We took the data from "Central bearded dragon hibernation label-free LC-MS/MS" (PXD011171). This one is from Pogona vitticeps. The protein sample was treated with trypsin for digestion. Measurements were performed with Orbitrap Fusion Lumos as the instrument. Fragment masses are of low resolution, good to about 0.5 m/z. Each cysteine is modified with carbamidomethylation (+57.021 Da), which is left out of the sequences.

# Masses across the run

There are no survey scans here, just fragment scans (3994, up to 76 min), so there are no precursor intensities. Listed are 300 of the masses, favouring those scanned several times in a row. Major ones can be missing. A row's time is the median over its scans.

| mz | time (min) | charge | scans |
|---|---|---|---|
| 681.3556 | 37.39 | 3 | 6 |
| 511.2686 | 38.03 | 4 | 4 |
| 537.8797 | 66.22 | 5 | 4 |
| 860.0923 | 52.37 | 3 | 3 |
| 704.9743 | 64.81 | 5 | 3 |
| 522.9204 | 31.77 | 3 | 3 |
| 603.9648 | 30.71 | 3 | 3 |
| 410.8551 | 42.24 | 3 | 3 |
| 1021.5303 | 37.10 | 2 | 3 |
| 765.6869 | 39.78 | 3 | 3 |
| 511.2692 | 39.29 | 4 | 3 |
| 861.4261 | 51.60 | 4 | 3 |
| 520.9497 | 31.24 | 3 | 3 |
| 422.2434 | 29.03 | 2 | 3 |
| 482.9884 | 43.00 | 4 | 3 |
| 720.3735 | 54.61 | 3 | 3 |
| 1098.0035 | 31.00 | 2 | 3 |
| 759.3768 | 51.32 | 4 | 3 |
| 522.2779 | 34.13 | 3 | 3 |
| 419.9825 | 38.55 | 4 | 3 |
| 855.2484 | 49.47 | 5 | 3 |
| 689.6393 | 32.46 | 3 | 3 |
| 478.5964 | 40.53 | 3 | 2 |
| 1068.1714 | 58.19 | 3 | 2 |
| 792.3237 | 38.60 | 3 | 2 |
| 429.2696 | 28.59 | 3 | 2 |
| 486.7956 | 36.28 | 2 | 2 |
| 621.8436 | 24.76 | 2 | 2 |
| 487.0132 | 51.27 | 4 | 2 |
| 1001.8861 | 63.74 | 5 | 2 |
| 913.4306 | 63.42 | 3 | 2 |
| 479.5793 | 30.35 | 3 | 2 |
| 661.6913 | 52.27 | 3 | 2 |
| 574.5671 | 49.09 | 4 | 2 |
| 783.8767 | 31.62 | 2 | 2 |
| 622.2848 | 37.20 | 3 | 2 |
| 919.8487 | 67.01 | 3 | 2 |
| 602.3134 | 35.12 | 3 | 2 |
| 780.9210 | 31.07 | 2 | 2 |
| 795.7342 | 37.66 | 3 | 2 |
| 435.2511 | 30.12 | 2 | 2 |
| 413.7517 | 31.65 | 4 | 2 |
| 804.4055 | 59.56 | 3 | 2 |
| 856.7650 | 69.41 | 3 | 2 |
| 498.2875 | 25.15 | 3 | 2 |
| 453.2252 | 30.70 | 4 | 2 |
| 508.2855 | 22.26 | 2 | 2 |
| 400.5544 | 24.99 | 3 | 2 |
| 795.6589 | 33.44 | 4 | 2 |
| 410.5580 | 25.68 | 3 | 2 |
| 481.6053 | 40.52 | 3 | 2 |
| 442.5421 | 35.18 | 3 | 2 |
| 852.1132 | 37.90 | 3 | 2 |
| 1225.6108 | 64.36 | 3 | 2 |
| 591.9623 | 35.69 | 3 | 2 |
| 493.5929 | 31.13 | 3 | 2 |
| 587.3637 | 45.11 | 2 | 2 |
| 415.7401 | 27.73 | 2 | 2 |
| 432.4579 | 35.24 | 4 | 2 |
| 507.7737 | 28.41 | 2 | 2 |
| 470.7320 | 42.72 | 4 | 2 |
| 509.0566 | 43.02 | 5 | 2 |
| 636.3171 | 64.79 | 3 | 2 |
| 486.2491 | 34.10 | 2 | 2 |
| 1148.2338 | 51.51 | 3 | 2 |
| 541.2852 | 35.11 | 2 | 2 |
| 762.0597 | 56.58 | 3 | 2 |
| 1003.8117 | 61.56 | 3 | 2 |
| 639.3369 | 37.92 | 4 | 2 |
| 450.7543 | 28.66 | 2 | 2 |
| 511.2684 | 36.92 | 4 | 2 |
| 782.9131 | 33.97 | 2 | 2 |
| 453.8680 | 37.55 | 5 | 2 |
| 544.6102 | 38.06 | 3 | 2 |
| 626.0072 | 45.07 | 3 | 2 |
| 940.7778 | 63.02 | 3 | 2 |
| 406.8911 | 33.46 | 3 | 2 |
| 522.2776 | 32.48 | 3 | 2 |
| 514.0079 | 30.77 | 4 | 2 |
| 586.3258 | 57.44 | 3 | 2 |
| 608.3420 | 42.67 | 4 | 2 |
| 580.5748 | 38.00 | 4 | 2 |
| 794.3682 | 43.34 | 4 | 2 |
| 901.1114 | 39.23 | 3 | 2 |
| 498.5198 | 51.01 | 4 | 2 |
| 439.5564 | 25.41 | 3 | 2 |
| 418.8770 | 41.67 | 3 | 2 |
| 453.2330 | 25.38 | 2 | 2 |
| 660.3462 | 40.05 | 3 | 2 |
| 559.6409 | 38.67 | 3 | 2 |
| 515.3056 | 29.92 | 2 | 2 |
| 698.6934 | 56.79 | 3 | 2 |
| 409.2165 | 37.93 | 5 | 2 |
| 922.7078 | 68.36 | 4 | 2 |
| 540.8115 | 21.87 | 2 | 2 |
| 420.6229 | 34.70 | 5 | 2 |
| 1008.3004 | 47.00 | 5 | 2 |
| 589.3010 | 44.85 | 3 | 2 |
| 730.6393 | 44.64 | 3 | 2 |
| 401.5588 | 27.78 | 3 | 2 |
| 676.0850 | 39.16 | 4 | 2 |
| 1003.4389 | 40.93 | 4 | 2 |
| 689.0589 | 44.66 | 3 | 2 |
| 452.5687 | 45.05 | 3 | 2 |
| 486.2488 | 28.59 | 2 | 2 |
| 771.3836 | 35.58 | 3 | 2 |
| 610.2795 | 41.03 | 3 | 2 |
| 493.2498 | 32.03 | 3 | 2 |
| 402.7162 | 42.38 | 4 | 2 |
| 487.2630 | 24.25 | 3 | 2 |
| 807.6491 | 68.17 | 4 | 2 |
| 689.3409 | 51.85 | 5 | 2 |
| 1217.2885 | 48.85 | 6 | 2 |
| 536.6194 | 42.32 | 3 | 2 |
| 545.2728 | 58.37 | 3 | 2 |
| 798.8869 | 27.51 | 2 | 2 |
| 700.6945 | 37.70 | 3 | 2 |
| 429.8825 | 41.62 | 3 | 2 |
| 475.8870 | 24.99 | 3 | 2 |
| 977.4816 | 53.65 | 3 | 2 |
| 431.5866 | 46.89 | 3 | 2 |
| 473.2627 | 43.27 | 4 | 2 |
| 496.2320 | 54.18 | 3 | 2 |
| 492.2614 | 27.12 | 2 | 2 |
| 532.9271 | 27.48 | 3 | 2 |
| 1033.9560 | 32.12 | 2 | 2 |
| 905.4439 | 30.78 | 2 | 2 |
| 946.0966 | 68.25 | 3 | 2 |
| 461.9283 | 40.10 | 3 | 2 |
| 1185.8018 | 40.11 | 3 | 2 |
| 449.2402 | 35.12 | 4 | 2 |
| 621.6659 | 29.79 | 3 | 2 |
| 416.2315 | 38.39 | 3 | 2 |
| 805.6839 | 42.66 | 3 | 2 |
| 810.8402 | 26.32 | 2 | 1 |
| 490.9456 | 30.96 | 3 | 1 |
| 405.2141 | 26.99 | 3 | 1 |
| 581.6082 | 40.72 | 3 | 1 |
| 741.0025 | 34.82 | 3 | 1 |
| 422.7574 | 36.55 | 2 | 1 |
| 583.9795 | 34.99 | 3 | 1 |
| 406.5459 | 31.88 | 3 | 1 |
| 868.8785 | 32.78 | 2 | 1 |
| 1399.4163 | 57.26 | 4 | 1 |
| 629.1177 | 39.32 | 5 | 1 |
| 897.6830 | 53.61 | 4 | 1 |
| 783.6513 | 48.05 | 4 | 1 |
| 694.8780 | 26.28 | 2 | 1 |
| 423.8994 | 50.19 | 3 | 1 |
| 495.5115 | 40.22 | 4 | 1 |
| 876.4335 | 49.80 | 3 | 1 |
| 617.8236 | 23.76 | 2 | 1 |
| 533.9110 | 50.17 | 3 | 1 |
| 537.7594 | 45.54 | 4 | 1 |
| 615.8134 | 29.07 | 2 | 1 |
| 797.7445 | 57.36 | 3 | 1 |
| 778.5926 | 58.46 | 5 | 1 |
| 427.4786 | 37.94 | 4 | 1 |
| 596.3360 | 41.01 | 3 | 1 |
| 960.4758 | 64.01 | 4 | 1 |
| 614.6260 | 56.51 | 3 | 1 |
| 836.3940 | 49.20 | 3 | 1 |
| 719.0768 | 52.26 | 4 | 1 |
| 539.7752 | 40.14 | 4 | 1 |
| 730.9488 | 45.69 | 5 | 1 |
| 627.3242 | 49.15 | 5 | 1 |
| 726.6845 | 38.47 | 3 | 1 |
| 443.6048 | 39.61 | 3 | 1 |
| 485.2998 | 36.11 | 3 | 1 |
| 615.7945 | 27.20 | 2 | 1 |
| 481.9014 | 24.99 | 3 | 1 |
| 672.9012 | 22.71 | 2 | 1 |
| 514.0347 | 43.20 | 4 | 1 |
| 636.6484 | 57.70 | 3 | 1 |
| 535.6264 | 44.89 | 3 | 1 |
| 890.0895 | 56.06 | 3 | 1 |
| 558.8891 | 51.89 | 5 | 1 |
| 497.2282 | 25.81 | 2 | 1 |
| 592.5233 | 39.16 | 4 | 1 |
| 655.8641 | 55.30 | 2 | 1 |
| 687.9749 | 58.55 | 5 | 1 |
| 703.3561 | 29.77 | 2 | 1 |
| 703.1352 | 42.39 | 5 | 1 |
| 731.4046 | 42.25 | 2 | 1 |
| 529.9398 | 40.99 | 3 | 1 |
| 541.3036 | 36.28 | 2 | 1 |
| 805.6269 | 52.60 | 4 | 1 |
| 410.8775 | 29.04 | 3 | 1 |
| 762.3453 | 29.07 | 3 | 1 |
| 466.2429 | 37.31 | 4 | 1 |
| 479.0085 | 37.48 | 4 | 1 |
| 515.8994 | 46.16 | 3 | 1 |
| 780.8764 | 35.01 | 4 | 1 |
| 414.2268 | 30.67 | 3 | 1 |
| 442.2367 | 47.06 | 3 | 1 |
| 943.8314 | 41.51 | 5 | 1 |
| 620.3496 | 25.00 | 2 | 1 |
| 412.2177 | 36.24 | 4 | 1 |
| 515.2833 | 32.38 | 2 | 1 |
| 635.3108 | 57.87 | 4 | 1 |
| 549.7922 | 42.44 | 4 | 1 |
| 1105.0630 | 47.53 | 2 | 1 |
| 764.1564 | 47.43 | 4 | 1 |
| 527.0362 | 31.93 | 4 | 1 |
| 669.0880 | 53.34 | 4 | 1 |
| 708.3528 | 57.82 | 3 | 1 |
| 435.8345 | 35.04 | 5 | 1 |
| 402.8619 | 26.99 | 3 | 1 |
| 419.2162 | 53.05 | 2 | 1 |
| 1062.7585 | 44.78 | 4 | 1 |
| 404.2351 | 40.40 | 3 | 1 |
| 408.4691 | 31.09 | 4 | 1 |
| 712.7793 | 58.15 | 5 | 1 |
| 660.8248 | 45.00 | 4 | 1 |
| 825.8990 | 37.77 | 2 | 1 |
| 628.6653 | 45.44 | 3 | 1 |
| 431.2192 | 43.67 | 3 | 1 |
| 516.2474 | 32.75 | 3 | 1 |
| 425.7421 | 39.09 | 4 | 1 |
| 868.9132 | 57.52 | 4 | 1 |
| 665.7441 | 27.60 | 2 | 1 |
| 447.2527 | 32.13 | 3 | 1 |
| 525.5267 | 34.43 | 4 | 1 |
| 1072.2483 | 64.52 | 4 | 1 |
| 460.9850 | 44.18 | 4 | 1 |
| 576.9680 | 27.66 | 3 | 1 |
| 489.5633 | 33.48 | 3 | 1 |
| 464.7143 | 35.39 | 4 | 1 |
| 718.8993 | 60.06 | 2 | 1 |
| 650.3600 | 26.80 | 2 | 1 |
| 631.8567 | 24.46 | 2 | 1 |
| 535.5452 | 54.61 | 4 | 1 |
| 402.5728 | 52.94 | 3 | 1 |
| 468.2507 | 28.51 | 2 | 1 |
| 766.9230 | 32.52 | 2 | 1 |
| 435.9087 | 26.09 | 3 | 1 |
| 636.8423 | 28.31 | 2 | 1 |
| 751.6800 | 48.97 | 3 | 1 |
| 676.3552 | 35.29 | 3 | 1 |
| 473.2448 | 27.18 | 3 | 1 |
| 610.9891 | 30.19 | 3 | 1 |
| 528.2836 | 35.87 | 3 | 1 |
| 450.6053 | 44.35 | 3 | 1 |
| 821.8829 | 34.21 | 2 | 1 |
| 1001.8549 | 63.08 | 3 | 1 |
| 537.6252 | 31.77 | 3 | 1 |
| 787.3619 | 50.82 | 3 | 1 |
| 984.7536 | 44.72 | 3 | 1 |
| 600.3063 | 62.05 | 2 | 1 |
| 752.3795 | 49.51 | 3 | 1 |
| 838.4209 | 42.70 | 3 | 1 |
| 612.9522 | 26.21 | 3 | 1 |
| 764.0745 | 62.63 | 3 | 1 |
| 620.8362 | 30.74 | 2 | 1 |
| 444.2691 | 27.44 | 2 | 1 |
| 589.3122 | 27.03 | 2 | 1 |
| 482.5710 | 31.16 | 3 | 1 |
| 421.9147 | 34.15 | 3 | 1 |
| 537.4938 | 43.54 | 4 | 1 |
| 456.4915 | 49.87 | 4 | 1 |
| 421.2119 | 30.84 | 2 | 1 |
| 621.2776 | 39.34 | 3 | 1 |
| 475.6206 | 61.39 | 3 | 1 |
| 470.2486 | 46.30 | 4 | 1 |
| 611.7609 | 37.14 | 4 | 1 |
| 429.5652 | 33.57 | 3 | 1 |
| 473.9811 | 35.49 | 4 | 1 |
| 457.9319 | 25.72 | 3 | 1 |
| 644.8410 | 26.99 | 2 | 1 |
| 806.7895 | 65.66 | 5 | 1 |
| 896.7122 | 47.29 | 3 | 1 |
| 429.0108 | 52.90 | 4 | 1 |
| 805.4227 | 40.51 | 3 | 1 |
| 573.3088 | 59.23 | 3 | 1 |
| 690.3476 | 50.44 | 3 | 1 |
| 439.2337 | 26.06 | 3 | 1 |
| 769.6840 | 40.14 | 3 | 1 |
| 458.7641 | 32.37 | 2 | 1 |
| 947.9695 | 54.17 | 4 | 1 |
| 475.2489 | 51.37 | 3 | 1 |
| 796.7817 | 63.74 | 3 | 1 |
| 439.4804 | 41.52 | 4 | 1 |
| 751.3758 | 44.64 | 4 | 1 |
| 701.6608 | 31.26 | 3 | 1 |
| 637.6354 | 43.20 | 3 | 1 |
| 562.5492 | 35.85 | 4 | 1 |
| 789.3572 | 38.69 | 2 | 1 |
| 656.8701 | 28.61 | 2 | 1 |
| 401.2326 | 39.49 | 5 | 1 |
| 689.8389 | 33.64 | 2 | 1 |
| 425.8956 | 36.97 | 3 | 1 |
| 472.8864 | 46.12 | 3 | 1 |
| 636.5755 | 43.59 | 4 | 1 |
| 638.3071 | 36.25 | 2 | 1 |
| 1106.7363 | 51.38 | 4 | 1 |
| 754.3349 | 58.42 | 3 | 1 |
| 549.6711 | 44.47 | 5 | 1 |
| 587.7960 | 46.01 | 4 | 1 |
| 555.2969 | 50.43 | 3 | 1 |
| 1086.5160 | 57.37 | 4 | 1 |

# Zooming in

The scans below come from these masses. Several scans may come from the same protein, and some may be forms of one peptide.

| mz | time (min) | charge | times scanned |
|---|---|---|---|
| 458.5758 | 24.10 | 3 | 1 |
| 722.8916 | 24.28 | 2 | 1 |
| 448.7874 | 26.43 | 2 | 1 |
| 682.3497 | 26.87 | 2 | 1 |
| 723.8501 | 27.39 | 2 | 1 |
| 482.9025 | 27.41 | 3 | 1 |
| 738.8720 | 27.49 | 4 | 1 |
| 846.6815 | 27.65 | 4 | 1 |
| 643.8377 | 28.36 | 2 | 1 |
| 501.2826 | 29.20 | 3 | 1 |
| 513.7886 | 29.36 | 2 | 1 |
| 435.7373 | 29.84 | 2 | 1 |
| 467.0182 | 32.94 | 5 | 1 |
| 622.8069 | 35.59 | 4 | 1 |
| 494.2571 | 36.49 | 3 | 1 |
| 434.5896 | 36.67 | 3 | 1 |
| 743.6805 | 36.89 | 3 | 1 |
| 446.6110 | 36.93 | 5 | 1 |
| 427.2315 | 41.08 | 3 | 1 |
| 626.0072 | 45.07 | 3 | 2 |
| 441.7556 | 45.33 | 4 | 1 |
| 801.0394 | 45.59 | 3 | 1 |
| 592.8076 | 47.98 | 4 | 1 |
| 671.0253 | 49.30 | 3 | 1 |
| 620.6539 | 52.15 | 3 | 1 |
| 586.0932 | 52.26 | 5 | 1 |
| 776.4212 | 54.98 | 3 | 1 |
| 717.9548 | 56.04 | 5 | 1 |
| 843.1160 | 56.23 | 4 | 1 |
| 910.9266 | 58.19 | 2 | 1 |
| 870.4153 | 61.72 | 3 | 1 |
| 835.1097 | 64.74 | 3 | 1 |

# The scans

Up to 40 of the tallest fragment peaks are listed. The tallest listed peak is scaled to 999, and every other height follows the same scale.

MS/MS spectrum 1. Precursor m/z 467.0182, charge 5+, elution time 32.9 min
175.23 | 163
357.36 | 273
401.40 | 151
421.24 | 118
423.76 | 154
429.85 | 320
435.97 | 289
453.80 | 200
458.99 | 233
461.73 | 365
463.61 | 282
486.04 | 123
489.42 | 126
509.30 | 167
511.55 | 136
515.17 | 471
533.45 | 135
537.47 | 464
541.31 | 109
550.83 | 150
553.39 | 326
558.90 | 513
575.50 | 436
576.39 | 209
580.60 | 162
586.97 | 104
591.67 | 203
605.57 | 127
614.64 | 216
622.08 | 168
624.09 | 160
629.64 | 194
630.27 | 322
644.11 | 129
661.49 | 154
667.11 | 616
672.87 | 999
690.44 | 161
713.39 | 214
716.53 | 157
Matches: {"IAMENDDGRTEEEKHSSVQR": "99%"}
Source protein: Ataxin-2-like protein (ATXN2L, A0A6J0TIW2)
Ions assigned: y13+++ = 515.17 | y14+++ = 553.39 | p-H2O^5 = 463.61 | y6++ = 357.36 | y6 = 713.39 | y1 = 175.23 | y18+++ = 716.53 | y4 = 489.42 | y8++ = 486.04 | b5-H2O = 541.31

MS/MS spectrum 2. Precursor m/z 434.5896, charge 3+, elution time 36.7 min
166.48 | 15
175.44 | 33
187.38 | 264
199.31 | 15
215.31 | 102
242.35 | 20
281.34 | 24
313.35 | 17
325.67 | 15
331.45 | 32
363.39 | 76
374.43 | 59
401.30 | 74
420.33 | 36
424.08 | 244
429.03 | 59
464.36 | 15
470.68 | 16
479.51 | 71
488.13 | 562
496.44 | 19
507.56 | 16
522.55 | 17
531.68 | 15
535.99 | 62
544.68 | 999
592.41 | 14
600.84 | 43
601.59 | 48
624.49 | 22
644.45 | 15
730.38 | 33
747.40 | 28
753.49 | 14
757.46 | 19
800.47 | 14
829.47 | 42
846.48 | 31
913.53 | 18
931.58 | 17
Matches: {"TLIKVGETERR": "99%"}
Source protein: Endophilin-B2 (SH3GLB2, A0ABM5F774)
Ions assigned: y9++ = 544.68 | y8++ = 488.13 | a2 = 187.38 | y7++ = 424.08 | b2 = 215.31 | y10+++ = 401.30 | y6++ = 374.43 | p-H2O+++ = 429.03 | y7-NH3 = 829.47 | y1 = 175.44 | y2 = 331.45 | y7 = 846.48 | y6 = 747.40 | y4++ = 281.34

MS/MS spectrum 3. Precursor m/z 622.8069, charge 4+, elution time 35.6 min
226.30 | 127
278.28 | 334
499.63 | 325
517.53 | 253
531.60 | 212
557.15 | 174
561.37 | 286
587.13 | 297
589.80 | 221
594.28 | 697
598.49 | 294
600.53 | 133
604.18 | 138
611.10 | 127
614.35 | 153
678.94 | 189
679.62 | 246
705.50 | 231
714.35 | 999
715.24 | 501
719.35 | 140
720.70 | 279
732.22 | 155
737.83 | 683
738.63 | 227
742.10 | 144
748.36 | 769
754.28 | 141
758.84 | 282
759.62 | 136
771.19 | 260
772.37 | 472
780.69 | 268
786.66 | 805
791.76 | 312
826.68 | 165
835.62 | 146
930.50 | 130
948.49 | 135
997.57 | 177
Matches: no reliable match

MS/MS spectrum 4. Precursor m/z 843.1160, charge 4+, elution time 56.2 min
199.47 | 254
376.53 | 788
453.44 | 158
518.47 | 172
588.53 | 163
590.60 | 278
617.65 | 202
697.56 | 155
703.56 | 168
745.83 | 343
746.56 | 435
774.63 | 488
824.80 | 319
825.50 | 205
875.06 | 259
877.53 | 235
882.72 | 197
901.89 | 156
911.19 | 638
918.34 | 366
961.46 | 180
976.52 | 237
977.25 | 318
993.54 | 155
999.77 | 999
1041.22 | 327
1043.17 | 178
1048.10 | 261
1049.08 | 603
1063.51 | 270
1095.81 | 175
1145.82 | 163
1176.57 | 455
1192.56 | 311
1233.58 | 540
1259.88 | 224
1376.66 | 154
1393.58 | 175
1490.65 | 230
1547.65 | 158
Matches: {"ILPGSMKDNFWEMGDTGPCGPCSEIHYDR": "99%"}
Source protein: Alanine--tRNA ligase (AARS1, A0A6J0V5X3)
Ions assigned: y16++ = 911.19 | y10 = 1233.58 | y13++ = 774.63 | y9 = 1176.57 | y12++ = 745.83 | y18++ = 1041.22 | y14++ = 824.80 | y4 = 590.60 | y17++ = 976.52 | y12 = 1490.65 | y10++ = 617.65 | y15++ = 882.72 | y11 = 1393.58 | y5 = 703.56 | b21++ = 1145.82 | y13 = 1547.65 | y3 = 453.44 | y16-H2O++ = 901.89 | y11++ = 697.56 | y11-NH3 = 1376.66

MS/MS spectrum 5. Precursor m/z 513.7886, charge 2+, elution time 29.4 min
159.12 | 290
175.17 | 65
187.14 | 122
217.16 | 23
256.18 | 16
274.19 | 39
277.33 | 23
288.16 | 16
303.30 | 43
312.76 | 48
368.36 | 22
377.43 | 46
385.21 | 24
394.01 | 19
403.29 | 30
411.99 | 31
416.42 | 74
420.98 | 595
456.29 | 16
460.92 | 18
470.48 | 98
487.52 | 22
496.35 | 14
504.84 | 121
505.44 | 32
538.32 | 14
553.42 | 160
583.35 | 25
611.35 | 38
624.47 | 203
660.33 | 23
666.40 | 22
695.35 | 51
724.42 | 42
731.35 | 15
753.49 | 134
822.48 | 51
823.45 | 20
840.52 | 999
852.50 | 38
Matches: {"SVSEAHLKR": "99%"}
Source protein: Glial fibrillary acidic protein (GFAP, A0A6J0U1G0)
Ions assigned: y7 = 840.52 | y7++ = 420.98 | a2 = 159.12 | y5 = 624.47 | y4 = 553.42 | y6 = 753.49 | b2 = 187.14 | p-H2O++ = 504.84 | y8++ = 470.48 | y3 = 416.42 | y1 = 175.17 | y7-H2O = 822.48 | y5++ = 312.76 | y6++ = 377.43 | y2 = 303.30 | b7 = 724.42 | b3 = 274.19 | b6 = 611.35 | b8 = 852.50 | b4 = 403.29 | a6 = 583.35 | b4-H2O = 385.21 | y4++ = 277.33 | b3-H2O = 256.18 | b5-H2O = 456.29

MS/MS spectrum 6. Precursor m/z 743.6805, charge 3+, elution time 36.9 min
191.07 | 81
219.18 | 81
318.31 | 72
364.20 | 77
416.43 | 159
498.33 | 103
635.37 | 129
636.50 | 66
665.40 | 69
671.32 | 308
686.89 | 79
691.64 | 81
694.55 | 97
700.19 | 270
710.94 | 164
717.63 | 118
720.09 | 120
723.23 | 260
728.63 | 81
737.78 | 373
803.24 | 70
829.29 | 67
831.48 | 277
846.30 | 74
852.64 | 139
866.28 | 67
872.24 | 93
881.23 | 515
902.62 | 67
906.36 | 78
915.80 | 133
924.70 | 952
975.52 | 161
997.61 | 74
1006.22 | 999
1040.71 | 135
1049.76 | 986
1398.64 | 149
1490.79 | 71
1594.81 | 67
Matches: {"MSYSGGRPPSYAGSPVHHGER": "99%"}
Source protein: SRC kinase signaling inhibitor 1 isoform X1 (SRCIN1, A0A6J0SXU0)
Ions assigned: y19++ = 1006.22 | y20++ = 1049.76 | y18++ = 924.70 | y17++ = 881.23 | p-H2O+++ = 737.78 | y19+++ = 671.32 | y7 = 831.48 | b14++ or y20+++ = 700.19 | y9 = 975.52 | y7++ = 416.43 | b14 = 1398.64 | y16++ = 852.64 | y20-H2O++ = 1040.71 | y18-H2O++ or y18-NH3++ = 915.80 | y5 = 635.37 | y4 = 498.33 | y17-H2O++ = 872.24 | a2 = 191.07 | b2 = 219.18 | b3-H2O = 364.20 | y5++ = 318.31 | y14 = 1490.79 | b17++ = 866.28 | b16 = 1594.81 | y5 M+1 = 636.50

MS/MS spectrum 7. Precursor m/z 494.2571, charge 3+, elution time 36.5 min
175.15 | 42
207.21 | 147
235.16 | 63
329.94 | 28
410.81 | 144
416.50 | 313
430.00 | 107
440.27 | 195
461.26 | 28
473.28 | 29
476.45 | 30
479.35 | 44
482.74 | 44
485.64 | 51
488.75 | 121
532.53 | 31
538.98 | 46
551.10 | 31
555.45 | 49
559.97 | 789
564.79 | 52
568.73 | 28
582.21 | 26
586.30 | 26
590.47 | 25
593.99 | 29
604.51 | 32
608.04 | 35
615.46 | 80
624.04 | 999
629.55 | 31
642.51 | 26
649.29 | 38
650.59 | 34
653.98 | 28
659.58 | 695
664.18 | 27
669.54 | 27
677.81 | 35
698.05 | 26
Matches: {"YAKMEAEREVVR": "99%"}
Source protein: Complexin-1 (CPLX1, A0A6J0UPU5)
Ions assigned: y10++ = 624.04 | y9++ = 559.97 | y11++ = 659.58 | y10+++ = 416.50 | y11+++ = 440.27 | a2 = 207.21 | y7++ = 430.00 | b2 = 235.16 | y1 = 175.15 | b11++ = 653.98

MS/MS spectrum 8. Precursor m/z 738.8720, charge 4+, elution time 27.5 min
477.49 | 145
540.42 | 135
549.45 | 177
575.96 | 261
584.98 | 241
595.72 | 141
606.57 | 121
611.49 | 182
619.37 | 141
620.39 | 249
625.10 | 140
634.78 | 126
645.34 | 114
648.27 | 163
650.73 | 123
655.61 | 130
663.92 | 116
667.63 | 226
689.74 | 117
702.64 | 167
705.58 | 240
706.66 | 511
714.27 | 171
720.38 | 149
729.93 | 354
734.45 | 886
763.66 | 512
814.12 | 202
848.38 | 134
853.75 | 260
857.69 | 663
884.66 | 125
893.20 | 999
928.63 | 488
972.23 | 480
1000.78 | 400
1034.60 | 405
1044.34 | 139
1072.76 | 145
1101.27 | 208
Matches: {"HKQPSSSGGSGSAASTPEHKPTKPQHAQK": "99%"}
Source protein: SRC kinase signaling inhibitor 1 isoform X1 (SRCIN1, A0A6J0SXU0)
Ions assigned: y16++ = 893.20 | y15++ = 857.69 | y23+++ or y13++ = 763.66 | b22+++ = 706.66 | y17++ = 928.63 | y18++ = 972.23 | y9 = 1034.60 | y19++ = 1000.78 | b14++ = 620.39 | b13++ = 584.98 | y19+++ = 667.63 | y22++ = 1101.27 | y14++ = 814.12 | y5 or b14-H2O++ = 611.49 | b12++ = 549.45 | b16++ = 714.27 | y21++ = 1072.76 | b10++ = 477.49 | y20++ = 1044.34 | b15++ = 663.92

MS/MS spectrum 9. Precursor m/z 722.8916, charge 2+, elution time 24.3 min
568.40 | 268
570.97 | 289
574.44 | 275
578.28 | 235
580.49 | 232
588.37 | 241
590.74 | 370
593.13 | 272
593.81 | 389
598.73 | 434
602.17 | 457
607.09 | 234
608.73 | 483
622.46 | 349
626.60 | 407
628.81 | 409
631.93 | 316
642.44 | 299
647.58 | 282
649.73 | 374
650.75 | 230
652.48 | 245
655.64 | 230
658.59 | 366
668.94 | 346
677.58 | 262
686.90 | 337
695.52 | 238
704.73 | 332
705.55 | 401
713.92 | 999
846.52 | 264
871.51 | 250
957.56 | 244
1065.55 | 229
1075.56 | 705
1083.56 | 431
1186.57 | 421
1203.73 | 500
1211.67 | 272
Matches: {"LKQTQQGSPDKSK": "99%"}
Source protein: SRC kinase signaling inhibitor 1 isoform X1 (SRCIN1, A0A6J0SXU0)
Ions assigned: p-H2O++ = 713.92 | y10 = 1075.56 | y11 = 1203.73 | b10 = 1083.56 | y5 = 574.44 | b11 = 1211.67 | y8 = 846.52 | b8 = 871.51 | y9-NH3 = 957.56 | b10-H2O = 1065.55

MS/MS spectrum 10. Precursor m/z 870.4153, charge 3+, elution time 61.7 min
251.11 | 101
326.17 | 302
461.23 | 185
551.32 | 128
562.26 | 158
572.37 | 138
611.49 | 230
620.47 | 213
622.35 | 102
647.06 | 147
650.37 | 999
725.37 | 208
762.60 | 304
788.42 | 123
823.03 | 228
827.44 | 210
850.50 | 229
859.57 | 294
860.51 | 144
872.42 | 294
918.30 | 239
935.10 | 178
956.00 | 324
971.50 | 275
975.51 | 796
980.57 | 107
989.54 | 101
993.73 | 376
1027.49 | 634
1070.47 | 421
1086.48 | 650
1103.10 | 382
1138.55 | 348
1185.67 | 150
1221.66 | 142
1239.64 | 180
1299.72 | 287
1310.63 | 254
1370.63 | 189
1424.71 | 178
Matches: {"HIGQDVPLDYTANVDVFYTHSFA": "99%"}
Source protein: N-acetyl-D-glucosamine kinase (NAGK, A0ABM5GKV0)
Ions assigned: b6 or y11++ = 650.37 | b9 = 975.51 | y9 = 1086.48 | b10 = 1138.55 | b14++ = 762.60 | y7 = 872.42 | y11 = 1299.72 | y8 = 971.50 | b12 = 1310.63 | b11-H2O++ = 611.49 | b11++ = 620.47 | y6 = 725.37 | y12 = 1370.63 | y4 = 461.23 | b11 = 1239.64 | b13 = 1424.71 | y5 = 562.26 | y10 = 1185.67 | b12-H2O++ = 647.06 | b11-H2O = 1221.66 | b5 = 551.32 | y17++ = 980.57 | a6 = 622.35 | b2 = 251.11

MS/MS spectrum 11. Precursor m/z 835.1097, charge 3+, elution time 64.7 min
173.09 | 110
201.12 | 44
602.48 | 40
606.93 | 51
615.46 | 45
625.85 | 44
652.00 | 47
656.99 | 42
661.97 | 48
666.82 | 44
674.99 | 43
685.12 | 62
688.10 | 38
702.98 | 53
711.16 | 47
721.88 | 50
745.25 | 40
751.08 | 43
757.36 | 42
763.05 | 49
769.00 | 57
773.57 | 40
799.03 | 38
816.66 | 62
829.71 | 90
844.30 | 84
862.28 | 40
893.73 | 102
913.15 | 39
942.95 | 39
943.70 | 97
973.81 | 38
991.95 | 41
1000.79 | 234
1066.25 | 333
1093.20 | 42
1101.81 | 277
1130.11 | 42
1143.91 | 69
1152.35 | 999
Matches: not identified

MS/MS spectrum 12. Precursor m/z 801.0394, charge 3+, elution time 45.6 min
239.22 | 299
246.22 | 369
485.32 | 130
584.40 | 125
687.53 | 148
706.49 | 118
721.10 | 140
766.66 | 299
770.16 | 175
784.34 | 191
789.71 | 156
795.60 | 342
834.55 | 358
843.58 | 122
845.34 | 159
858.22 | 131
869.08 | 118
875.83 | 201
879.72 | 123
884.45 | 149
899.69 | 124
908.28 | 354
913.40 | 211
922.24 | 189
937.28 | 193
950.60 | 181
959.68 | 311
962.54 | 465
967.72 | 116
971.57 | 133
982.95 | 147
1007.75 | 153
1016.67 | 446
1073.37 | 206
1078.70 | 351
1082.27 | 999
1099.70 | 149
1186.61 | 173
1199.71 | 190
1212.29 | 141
Matches: {"THMDVKENMESHQFQVVDAR": "99%"}
Source protein: Sulfurtransferase (MPST, A0A6J0T3Y8)
Ions assigned: y18++ = 1082.27 | y8 = 962.54 | y17++ = 1016.67 | y2 = 246.22 | y7 = 834.55 | b18++ = 1078.70 | b2 = 239.22 | b13++ = 784.34 | b15++ = 922.24 | y10 = 1186.61 | y14++ = 845.34 | y17-H2O++ = 1007.75 | y9 = 1099.70 | y6 = 687.53 | b16++ = 971.57 | b14++ = 858.22 | b4 = 485.32 | b5 = 584.40

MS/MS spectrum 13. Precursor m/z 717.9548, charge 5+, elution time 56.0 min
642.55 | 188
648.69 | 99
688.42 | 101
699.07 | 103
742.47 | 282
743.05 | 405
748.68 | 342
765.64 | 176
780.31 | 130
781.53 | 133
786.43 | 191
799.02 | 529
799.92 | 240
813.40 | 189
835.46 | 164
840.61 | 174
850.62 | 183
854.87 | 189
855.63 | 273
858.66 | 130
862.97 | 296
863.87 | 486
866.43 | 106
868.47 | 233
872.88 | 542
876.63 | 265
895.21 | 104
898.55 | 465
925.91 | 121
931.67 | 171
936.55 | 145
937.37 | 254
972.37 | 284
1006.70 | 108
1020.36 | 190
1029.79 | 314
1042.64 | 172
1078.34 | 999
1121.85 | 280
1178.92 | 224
Matches: {"VADLEHETTSFNSPDAFKISIPVRNNYMYAR": "99%"}
Source protein: Neuronal pentraxin receptor (NPTXR, A0A6J0T3U3)
Ions assigned: y18++ = 1078.34 | y13++ = 799.02 | y17++ = 1029.79 | y14++ = 862.97 | y16++ = 972.37 | y19++ = 1121.85 | y20++ = 1178.92 | y10++ or y16-H2O+++ = 642.55 | b17++ or y24+++ = 931.67 | y15++ = 936.55 | y11++ = 699.07

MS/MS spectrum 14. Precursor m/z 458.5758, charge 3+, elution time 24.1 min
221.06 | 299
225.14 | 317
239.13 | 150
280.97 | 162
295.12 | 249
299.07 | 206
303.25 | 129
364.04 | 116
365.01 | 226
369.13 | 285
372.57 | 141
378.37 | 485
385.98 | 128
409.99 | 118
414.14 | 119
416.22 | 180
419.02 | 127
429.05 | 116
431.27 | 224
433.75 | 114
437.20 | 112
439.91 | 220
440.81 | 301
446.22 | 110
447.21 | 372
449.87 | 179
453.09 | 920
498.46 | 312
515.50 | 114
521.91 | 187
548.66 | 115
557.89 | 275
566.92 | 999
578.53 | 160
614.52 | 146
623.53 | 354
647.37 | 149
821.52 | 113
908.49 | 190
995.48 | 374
Matches: {"KLHSSSSSEKQR": "99%"}
Source protein: Voltage-dependent N-type calcium channel subunit alpha (CACNA1B, A0ABM5F6U6)
Ions assigned: y10++ = 566.92 | y10+++ = 378.37 | y9 = 995.48 | y11++ = 623.53 | b2-NH3 = 225.14 | y9++ = 498.46 | y10-H2O++ = 557.89 | y3 = 431.27 | y8 = 908.49 | y11+++ = 416.22 | y4++ = 280.97 | y5 = 647.37 | y11-H2O++ = 614.52 | y2 = 303.25 | y7 = 821.52

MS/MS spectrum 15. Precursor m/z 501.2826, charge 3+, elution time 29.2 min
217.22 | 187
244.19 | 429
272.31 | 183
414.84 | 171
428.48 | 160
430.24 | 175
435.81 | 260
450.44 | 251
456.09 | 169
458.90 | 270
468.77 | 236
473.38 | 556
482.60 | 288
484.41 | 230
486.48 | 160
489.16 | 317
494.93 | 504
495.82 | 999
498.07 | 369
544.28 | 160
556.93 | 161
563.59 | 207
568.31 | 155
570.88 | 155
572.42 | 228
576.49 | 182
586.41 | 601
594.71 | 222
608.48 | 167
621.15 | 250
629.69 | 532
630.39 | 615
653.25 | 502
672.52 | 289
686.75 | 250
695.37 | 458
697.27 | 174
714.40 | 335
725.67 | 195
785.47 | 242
Matches: {"SAKKSSQAQISAAPK": "99%"}
Source protein: Abscission/NoCut checkpoint regulator (ZFYVE19, A0A6J0TS45)
Ions assigned: y6 = 586.41 | y5 = 473.38 | b13++ = 629.69 | y2 = 244.19 | y7 = 714.40 | y13++ = 672.52 | b9++ = 458.90 | y8 = 785.47 | b5-H2O = 484.41 | y12++ = 608.48 | y11++ = 544.28

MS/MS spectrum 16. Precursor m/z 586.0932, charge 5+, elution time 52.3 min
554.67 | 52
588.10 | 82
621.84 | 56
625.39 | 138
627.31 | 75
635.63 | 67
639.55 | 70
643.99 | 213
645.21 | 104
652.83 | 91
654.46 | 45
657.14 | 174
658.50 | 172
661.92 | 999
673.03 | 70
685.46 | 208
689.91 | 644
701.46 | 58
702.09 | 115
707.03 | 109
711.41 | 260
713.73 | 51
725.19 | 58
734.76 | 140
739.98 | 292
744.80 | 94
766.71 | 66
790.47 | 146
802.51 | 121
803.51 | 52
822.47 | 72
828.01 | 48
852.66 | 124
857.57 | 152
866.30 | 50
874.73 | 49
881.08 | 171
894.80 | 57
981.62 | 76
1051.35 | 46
Matches: {"SSIASNHELQQQHEVEKELDALQHR": "90%"}
Source protein: Neuronal pentraxin receptor (NPTXR, A0A6J0T3U3)
Ions assigned: b12++ = 661.92 | y14-H2O++ = 857.57 | y7 = 852.66 | y13++ = 802.51 | y8 = 981.62

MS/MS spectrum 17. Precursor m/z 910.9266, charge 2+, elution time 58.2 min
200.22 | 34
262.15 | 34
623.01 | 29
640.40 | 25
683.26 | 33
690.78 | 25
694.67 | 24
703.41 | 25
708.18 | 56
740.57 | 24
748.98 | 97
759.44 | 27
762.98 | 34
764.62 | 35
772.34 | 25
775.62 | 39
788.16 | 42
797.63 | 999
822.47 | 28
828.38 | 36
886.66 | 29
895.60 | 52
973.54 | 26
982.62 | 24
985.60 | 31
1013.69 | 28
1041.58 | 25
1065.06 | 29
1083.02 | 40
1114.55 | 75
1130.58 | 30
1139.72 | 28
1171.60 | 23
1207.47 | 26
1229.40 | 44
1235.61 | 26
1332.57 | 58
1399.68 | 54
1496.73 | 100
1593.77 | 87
Matches: {"NIPPGLDEYNPFSDSR": "99%"}
Source protein: Secretory carrier-associated membrane protein (SCAMP1, A0A6J0UNK7)
Ions assigned: y14++ = 797.63 | y13 = 1496.73 | y13++ = 748.98 | y14 = 1593.77 | y9 = 1114.55 | y12 = 1399.68 | y2 = 262.15 | a2 = 200.22 | y8 = 985.60 | y7 = 822.47 | b9-NH3 = 982.62

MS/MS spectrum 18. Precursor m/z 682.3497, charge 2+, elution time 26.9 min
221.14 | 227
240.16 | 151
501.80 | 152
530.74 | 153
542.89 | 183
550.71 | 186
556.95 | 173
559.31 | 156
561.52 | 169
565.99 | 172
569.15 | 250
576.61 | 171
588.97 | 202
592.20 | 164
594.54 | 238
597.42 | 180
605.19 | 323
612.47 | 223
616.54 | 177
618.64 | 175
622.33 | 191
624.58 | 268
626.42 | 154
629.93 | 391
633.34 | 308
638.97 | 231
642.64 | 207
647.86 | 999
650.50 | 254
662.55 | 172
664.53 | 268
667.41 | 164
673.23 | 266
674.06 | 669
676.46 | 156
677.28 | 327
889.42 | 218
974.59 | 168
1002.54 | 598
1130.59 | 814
Matches: {"NSRQGTGSTLQKS": "99%"}
Source protein: PH and SEC7 domain-containing protein 1 isoform X1 (LOC110077786, A0ABM5G059)
Ions assigned: b11 = 1130.59 | b10 = 1002.54 | b12++ = 629.93 | b9 = 889.42 | b11++ = 565.99 | y5-NH3 = 559.31 | b6-H2O = 626.42 | b10++ = 501.80

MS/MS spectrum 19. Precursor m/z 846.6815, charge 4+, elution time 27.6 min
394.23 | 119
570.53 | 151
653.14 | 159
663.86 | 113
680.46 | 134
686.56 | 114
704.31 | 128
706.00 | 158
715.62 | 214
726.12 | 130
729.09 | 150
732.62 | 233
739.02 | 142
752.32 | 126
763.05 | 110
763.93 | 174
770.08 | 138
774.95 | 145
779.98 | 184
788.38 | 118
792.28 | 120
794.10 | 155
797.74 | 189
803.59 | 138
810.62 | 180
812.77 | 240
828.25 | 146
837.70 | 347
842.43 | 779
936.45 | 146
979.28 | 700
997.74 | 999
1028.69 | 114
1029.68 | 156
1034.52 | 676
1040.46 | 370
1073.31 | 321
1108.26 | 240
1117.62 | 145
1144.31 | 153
Compared with scan 8, this peptide measures about 431.24 Da heavier. Shared peaks include scan 8's b15++. Moved by the same mass, divided by the ion's charge: that scan's y14++ to 1029.68 (y18++ here), y15++ to 1073.31 (y19++ here), y17++ to 1144.31 (y21++ here).
Matches: {"HKQPSSSGGSGSAASTPEHKPTKPQHAQKTTTK": "90%"}
Source protein: SRC kinase signaling inhibitor 1 isoform X1 (SRCIN1, A0A6J0SXU0)
Ions assigned: y30+++ = 997.74 | p-H2O++++ = 842.43 | y17++ = 979.28 | y31+++ = 1040.46 | y19++ = 1073.31 | y14++ = 797.74 | y17+++ = 653.14 | y18++ = 1029.68 | y21++ = 1144.31 | y10++ = 570.53 | b7 = 752.32 | b8-NH3 or y22+++ = 792.28 | b3 = 394.23 | b15++ = 663.86 | b17++ = 763.05

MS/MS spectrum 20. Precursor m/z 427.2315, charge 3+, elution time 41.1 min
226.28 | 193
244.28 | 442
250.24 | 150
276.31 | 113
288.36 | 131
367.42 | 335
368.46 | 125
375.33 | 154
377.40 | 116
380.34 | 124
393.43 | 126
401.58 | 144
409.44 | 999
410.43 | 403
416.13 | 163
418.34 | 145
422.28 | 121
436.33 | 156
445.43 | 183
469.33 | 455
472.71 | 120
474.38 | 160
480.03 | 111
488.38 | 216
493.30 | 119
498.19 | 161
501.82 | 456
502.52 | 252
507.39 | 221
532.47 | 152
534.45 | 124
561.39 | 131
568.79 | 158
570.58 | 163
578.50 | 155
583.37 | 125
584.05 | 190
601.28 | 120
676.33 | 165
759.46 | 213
Matches: {"NYLRYTPQPK": "99%"}
Source protein: Peroxiredoxin-6 (PRDX6, A0A6J0U2T5)
Ions assigned: y8++ = 501.82 | y4 = 469.33 | y2 = 244.28 | y6++ = 367.42 | y7++ = 445.43 | y5 = 570.58 | a2 = 250.24 | y9++ = 583.37

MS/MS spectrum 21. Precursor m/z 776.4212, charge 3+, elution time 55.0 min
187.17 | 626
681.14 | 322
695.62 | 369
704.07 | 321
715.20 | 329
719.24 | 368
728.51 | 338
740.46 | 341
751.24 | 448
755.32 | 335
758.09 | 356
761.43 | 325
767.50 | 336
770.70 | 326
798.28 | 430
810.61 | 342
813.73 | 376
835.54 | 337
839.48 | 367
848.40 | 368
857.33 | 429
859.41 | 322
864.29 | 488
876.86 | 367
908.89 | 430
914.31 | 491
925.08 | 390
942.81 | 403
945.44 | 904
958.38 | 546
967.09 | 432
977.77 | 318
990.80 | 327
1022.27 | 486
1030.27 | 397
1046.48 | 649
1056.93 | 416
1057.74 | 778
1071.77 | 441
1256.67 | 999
Matches: {"TIGTGVVTKTLPITPEEQWKE": "90%"}
Source protein: Elongation factor Tu (TUFM, A0ABM5GSM8)
Ions assigned: y10 = 1256.67 | y7 = 945.44 | y8 = 1046.48 | a2 = 187.17 | b10 = 958.38 | b11 = 1071.77 | b9 = 857.33 | y19++ = 1056.93 | y6 = 848.40 | y5 = 719.24 | b15++ = 740.46 | p-H2O+++ = 770.70

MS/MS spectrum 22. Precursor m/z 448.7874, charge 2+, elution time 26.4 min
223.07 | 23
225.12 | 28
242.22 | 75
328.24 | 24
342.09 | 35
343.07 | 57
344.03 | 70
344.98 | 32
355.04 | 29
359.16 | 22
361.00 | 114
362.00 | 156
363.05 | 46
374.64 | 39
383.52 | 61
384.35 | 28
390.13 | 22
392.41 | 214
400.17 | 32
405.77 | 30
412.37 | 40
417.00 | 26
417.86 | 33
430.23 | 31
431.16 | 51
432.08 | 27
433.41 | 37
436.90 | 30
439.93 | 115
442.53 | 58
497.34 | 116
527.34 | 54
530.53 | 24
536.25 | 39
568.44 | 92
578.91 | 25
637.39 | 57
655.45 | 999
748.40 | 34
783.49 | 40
Matches: {"LKSAPRPK": "99%"}
Source protein: Ribosomal protein (RPL10A, A0A6J0TUG1)
Ions assigned: y6 = 655.45 | y7++ = 392.41 | y4 or b5 = 497.34 | p-H2O++ = 439.93 | y5 = 568.44 | b2 = 242.22 | y6-H2O = 637.39 | y7 = 783.49 | b2-NH3 = 225.12 | y6++ = 328.24

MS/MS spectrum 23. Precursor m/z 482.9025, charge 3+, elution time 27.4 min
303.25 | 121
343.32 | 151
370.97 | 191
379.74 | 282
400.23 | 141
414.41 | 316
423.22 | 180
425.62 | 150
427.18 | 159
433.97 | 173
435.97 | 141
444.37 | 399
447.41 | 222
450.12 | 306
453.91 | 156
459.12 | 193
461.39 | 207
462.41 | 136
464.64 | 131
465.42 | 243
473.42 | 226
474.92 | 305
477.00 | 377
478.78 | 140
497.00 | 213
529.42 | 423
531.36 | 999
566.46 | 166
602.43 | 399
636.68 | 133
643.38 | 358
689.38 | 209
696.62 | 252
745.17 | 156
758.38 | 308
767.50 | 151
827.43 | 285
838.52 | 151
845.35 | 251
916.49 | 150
Matches: {"VRDTGNDSASTAPR": "99%"}
Source protein: Oxidation resistance protein 1 (OXR1, A0ABM5GCJ1)
Ions assigned: y5 = 531.36 | b5 = 529.42 | y4 = 444.37 | y6 = 602.43 | p-H2O+++ = 477.00 | b6 = 643.38 | b8-H2O++ = 414.41 | b7 = 758.38 | b8-H2O = 827.43 | b7++ = 379.74 | b8 = 845.35 | y7 = 689.38 | b8++ = 423.22 | y3 = 343.32 | b9 = 916.49

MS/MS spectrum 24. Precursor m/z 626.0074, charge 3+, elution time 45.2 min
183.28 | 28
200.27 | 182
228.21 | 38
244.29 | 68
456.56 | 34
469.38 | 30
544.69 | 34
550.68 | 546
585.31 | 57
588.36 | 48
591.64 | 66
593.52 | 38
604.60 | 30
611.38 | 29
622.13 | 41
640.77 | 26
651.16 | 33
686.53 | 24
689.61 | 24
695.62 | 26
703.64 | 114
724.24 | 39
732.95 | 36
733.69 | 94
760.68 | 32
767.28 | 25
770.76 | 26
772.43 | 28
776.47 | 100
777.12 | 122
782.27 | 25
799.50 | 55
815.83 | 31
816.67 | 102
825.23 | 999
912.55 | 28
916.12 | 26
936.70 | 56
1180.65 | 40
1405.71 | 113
Matches: {"NLPSGKNYLRYTPQPK": "90%"}
Source protein: Peroxiredoxin-6 (PRDX6, A0A6J0U2T5)
Ions assigned: y14++ = 825.23 | y14+++ = 550.68 | a2 = 200.27 | y13++ = 776.47 | y2 = 244.29 | y15+++ = 588.36 | b2 = 228.21 | y12++ = 732.95 | y10++ = 640.77

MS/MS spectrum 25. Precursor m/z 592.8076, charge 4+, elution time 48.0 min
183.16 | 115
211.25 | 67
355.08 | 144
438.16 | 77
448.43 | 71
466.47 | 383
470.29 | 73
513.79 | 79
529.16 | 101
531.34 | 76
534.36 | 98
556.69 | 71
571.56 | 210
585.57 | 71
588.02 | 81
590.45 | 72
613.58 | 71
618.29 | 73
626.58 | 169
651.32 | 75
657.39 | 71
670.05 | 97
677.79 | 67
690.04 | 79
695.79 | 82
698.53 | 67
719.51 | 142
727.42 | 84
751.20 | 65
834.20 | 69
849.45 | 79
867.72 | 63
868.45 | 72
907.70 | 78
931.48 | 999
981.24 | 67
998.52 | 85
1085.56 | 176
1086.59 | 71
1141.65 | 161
Matches: {"AASMPRLAAETQPIPDTSPMKR": "90%"}
Source protein: Voltage-dependent N-type calcium channel subunit alpha (CACNA1B, A0ABM5F6U6)
Ions assigned: y8 = 931.48 | y8++ = 466.47 | y10++ = 571.56 | y11-H2O++ = 626.58 | y10 = 1141.65 | b14++ or y6 = 719.51 | y18+++ = 670.05 | b10 = 998.52 | b7 = 727.42 | y4 = 531.34 | y5 = 618.29

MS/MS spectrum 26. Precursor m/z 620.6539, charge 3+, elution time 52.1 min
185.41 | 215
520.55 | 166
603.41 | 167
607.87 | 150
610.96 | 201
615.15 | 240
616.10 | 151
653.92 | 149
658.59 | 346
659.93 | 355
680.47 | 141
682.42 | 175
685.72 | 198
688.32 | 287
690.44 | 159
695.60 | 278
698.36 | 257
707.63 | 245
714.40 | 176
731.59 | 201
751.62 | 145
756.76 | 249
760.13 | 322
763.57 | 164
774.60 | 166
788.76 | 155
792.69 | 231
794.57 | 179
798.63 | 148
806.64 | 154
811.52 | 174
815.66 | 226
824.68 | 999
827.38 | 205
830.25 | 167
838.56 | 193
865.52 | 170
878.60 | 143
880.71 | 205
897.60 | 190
Matches: {"VIEEAPSTFLDPETRR": "99%"}
Source protein: Propionyl-CoA carboxylase alpha chain, mitochondrial (PCCA, A0ABM5FZB9)
Ions assigned: y14++ = 824.68 | y11++ = 659.93 | y5 = 658.59 | y13++ = 760.13 | y12++ = 695.60 | b8 = 827.38

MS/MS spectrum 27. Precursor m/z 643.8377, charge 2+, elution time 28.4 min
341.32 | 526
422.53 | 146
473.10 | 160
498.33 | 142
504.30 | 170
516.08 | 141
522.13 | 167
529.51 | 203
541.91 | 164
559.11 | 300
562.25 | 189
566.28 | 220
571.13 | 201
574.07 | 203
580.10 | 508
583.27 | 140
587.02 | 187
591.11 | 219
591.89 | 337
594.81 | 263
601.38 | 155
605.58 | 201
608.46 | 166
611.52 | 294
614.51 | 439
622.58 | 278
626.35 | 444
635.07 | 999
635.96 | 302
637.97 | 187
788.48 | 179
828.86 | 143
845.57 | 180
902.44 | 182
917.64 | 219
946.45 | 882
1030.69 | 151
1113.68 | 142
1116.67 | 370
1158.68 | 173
Matches: {"AVNSSTRETPPK": "98%"}
Source protein: Heterochromatin protein 1-binding protein 3 (HP1BP3, A0ABM5EK29)
Ions assigned: p-H2O++ = 635.07 | b9 = 946.45 | y3 = 341.32 | y10 = 1116.67 | y10++ = 559.11 | b11++ or y5 = 571.13 | b8 = 845.57 | y11++ = 608.46

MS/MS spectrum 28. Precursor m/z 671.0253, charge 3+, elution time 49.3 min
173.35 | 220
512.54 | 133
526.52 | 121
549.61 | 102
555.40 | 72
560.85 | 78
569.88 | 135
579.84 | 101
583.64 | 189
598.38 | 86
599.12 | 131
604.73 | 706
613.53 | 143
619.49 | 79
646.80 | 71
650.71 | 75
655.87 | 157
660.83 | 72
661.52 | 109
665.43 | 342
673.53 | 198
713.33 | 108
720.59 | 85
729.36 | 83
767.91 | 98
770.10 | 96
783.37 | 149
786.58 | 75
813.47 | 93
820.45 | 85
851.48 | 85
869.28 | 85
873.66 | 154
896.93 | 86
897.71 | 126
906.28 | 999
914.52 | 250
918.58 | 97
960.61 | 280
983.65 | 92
Matches: {"SLPDRTPFHSSLPVVGSSK": "90%"}
Source protein: Dematin isoform X4 (DMTN, A0ABM5EQ03)
Ions assigned: y17++ = 906.28 | y17+++ or b11-H2O++ = 604.73 | p-H2O+++ = 665.43 | y10 = 960.61 | b8 = 914.52 | a2 = 173.35 | y7 = 673.53 | y9 = 873.66 | b11++ = 613.53 | b10++ = 569.88 | b14+++ = 512.54 | b9++ = 526.52 | y11++ = 549.61 | b14++ = 767.91 | b10-H2O++ = 560.85 | y8 = 786.58 | b12-H2O++ = 660.83

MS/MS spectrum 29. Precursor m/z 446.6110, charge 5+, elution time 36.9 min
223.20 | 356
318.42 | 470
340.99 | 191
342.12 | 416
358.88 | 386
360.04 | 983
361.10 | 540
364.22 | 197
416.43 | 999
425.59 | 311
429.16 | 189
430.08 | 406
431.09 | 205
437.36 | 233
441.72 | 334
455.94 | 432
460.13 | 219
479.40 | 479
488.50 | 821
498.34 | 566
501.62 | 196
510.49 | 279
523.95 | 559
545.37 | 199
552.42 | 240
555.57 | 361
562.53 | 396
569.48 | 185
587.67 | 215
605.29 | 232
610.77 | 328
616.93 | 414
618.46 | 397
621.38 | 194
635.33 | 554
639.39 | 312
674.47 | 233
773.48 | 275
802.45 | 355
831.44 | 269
Same neutral mass as scan 6, in a different charge state and at about the same time. The peaks in common include scan 6's y4, y5, y5++, y7 and y7++.
Matches: {"MSYSGGRPPSYAGSPVHHGER": "99%"}
Source protein: SRC kinase signaling inhibitor 1 isoform X1 (SRCIN1, A0A6J0SXU0)
Ions assigned: y7++ = 416.43 | y9++ = 488.50 | y4 = 498.34 | y10++ = 523.95 | y5 = 635.33 | y5++ = 318.42 | y18+++ = 616.93 | y7 = 831.44 | y11++ = 605.29 | y17+++ = 587.67 | b3-H2O = 364.22

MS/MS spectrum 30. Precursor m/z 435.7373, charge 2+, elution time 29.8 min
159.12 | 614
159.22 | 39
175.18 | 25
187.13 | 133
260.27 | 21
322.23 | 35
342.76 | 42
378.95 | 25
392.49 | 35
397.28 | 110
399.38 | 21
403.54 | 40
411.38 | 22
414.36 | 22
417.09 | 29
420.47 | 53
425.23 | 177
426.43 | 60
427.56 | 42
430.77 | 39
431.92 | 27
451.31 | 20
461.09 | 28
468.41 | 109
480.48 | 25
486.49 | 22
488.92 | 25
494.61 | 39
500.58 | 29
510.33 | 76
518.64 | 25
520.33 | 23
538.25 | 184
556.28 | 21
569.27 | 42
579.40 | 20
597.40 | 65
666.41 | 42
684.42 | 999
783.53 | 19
Relative to scan 5, the neutral mass is about 156.10 Da lighter. The peaks in common include that scan's b2. Moved by the same mass: that scan's y3 to 260.27 (y2 here), y4 to 397.28 (y3 here), y5 to 468.41 (y4 here), y6 to 597.40 (y5 here), y7 to 684.42 (y6 here).
Matches: {"SVSEAHLK": "99%"}
Source protein: Glial fibrillary acidic protein (GFAP, A0A6J0U1G0)
Ions assigned: y6 = 684.42 | a2 = 159.12 | b2 = 187.13 | y3 = 397.28 | y4 = 468.41 | y5 = 597.40 | y6-H2O = 666.41 | y6++ = 342.76 | y2 = 260.27 | y5-H2O = 579.40 | y4-NH3 = 451.31 | y7 = 783.53

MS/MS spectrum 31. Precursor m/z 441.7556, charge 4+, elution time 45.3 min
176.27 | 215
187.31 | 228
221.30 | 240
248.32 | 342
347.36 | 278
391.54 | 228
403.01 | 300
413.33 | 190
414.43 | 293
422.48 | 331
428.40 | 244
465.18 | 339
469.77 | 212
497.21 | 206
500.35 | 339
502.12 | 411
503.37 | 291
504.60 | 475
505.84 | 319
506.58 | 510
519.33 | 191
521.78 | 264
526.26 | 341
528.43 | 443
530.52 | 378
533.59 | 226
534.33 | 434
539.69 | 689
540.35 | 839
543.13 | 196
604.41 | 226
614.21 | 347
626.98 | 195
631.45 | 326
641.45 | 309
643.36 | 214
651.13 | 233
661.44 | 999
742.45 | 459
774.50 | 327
Matches: {"FTLREGGKTIGTGVVTK": "99%"}
Source protein: Elongation factor Tu (TUFM, A0ABM5GSM8)
Ions assigned: y7 = 661.44 | y2 = 248.32 | y8 = 774.50 | b12++ = 631.45 | y5 = 503.37 | y3 = 347.36 | y4-H2O = 428.40 | b13-H2O++ = 651.13 | y6 = 604.41 | y7-H2O = 643.36

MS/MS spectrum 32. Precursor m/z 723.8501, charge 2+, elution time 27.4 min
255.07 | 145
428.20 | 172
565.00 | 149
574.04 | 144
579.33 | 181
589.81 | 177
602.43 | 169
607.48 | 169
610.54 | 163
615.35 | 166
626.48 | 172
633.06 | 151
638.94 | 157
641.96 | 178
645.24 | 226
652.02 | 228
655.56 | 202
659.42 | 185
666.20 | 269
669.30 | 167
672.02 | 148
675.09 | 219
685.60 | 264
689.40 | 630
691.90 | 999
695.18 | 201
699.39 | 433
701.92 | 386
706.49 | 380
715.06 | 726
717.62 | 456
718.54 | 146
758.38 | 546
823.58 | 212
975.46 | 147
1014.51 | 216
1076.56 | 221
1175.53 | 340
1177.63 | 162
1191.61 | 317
The same neutral mass as scan 23, at another charge and at about the same time. The peaks in common include that scan's b7, y6 and y7.
Matches: {"VRDTGNDSASTAPR": "90%"}
Source protein: Oxidation resistance protein 1 (OXR1, A0ABM5GCJ1)
Ions assigned: p-H2O++ = 715.06 | y7 = 689.40 | b7 = 758.38 | b12 = 1175.53 | y12 = 1191.61 | y11 = 1076.56 | y6 = 602.43 | a6 = 615.35 | y10 = 975.46

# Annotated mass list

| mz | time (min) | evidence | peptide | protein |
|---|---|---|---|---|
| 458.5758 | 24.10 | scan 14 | KLHSSSSSEKQR | CACNA1B |
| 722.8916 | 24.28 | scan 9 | LKQTQQGSPDKSK | SRCIN1 |
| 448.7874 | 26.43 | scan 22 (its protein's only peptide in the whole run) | LKSAPRPK | RPL10A (rests on one peptide) |
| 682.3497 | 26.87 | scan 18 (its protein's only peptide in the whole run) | NSRQGTGSTLQKS | PH and SEC7 domain-containing protein 1 isoform X1 (A0ABM5G059) (rests on one peptide) |
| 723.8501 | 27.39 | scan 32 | VRDTGNDSASTAPR | OXR1 |
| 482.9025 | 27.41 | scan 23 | VRDTGNDSASTAPR | OXR1 |
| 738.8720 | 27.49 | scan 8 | HKQPSSSGGSGSAASTPEHKPTKPQHAQK | SRCIN1 |
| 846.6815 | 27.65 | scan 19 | HKQPSSSGGSGSAASTPEHKPTKPQHAQKTTTK | SRCIN1 |
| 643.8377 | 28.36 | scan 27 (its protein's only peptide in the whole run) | AVNSSTRETPPK | HP1BP3 (rests on one peptide) |
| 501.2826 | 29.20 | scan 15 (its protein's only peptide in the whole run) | SAKKSSQAQISAAPK | ZFYVE19 (rests on one peptide) |
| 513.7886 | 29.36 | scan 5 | SVSEAHLKR | GFAP |
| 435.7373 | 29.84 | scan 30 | SVSEAHLK | GFAP |
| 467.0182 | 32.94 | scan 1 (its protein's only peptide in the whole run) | IAMENDDGRTEEEKHSSVQR | ATXN2L (rests on one peptide) |
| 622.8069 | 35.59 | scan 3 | no label | - |
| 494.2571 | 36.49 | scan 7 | YAKMEAEREVVR | CPLX1 |
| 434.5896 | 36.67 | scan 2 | TLIKVGETERR | SH3GLB2 |
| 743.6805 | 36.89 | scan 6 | MSYSGGRPPSYAGSPVHHGER | SRCIN1 |
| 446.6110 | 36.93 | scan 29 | MSYSGGRPPSYAGSPVHHGER | SRCIN1 |
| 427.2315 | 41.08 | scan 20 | NYLRYTPQPK | PRDX6 |
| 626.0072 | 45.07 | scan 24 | NLPSGKNYLRYTPQPK | PRDX6 |
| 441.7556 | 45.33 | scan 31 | FTLREGGKTIGTGVVTK | TUFM |
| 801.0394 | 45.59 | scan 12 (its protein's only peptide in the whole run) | THMDVKENMESHQFQVVDAR | MPST (rests on one peptide) |
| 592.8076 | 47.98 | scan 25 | AASMPRLAAETQPIPDTSPMKR | CACNA1B |
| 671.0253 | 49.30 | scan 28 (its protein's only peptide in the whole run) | SLPDRTPFHSSLPVVGSSK | DMTN (rests on one peptide) |
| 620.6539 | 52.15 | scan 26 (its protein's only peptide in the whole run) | VIEEAPSTFLDPETRR | PCCA (rests on one peptide) |
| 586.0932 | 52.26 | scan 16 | SSIASNHELQQQHEVEKELDALQHR | NPTXR |
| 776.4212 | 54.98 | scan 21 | TIGTGVVTKTLPITPEEQWKE | TUFM |
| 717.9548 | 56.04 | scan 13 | VADLEHETTSFNSPDAFKISIPVRNNYMYAR | NPTXR |
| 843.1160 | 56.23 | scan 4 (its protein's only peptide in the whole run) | ILPGSMKDNFWEMGDTGPCGPCSEIHYDR | AARS1 (rests on one peptide) |
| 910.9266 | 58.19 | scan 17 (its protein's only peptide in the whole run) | NIPPGLDEYNPFSDSR | SCAMP1 (rests on one peptide) |
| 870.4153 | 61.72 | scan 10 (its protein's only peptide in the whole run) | HIGQDVPLDYTANVDVFYTHSFA | NAGK (rests on one peptide) |
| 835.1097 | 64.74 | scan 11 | no label | - |

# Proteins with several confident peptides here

- Scans 5 and 30: 2 peptides of Glial fibrillary acidic protein (GFAP, A0A6J0U1G0). These scans cover residues 412-420 of its 446 residues.
- Scans 6, 8, 9, 19 and 29: 4 peptides of SRC kinase signaling inhibitor 1 isoform X1 (SRCIN1, A0A6J0SXU0). These scans cover residues 301-321, 939-971 and 1596-1608 of its 1668 residues.
- Scans 13 and 16: 2 peptides of Neuronal pentraxin receptor (NPTXR, A0A6J0T3U3). These scans cover residues 258-313 of its 504 residues.
- Scans 14 and 25: 2 peptides of Voltage-dependent N-type calcium channel subunit alpha (CACNA1B, A0ABM5F6U6). These scans cover residues 1949-1970 and 2047-2058 of its 2275 residues.
- Scans 20 and 24: 2 peptides of Peroxiredoxin-6 (PRDX6, A0A6J0U2T5). These scans cover residues 209-224 of its 224 residues.
- Scans 21 and 31: 2 peptides of Elongation factor Tu (TUFM, A0ABM5GSM8). These scans cover residues 430-458 of its 458 residues.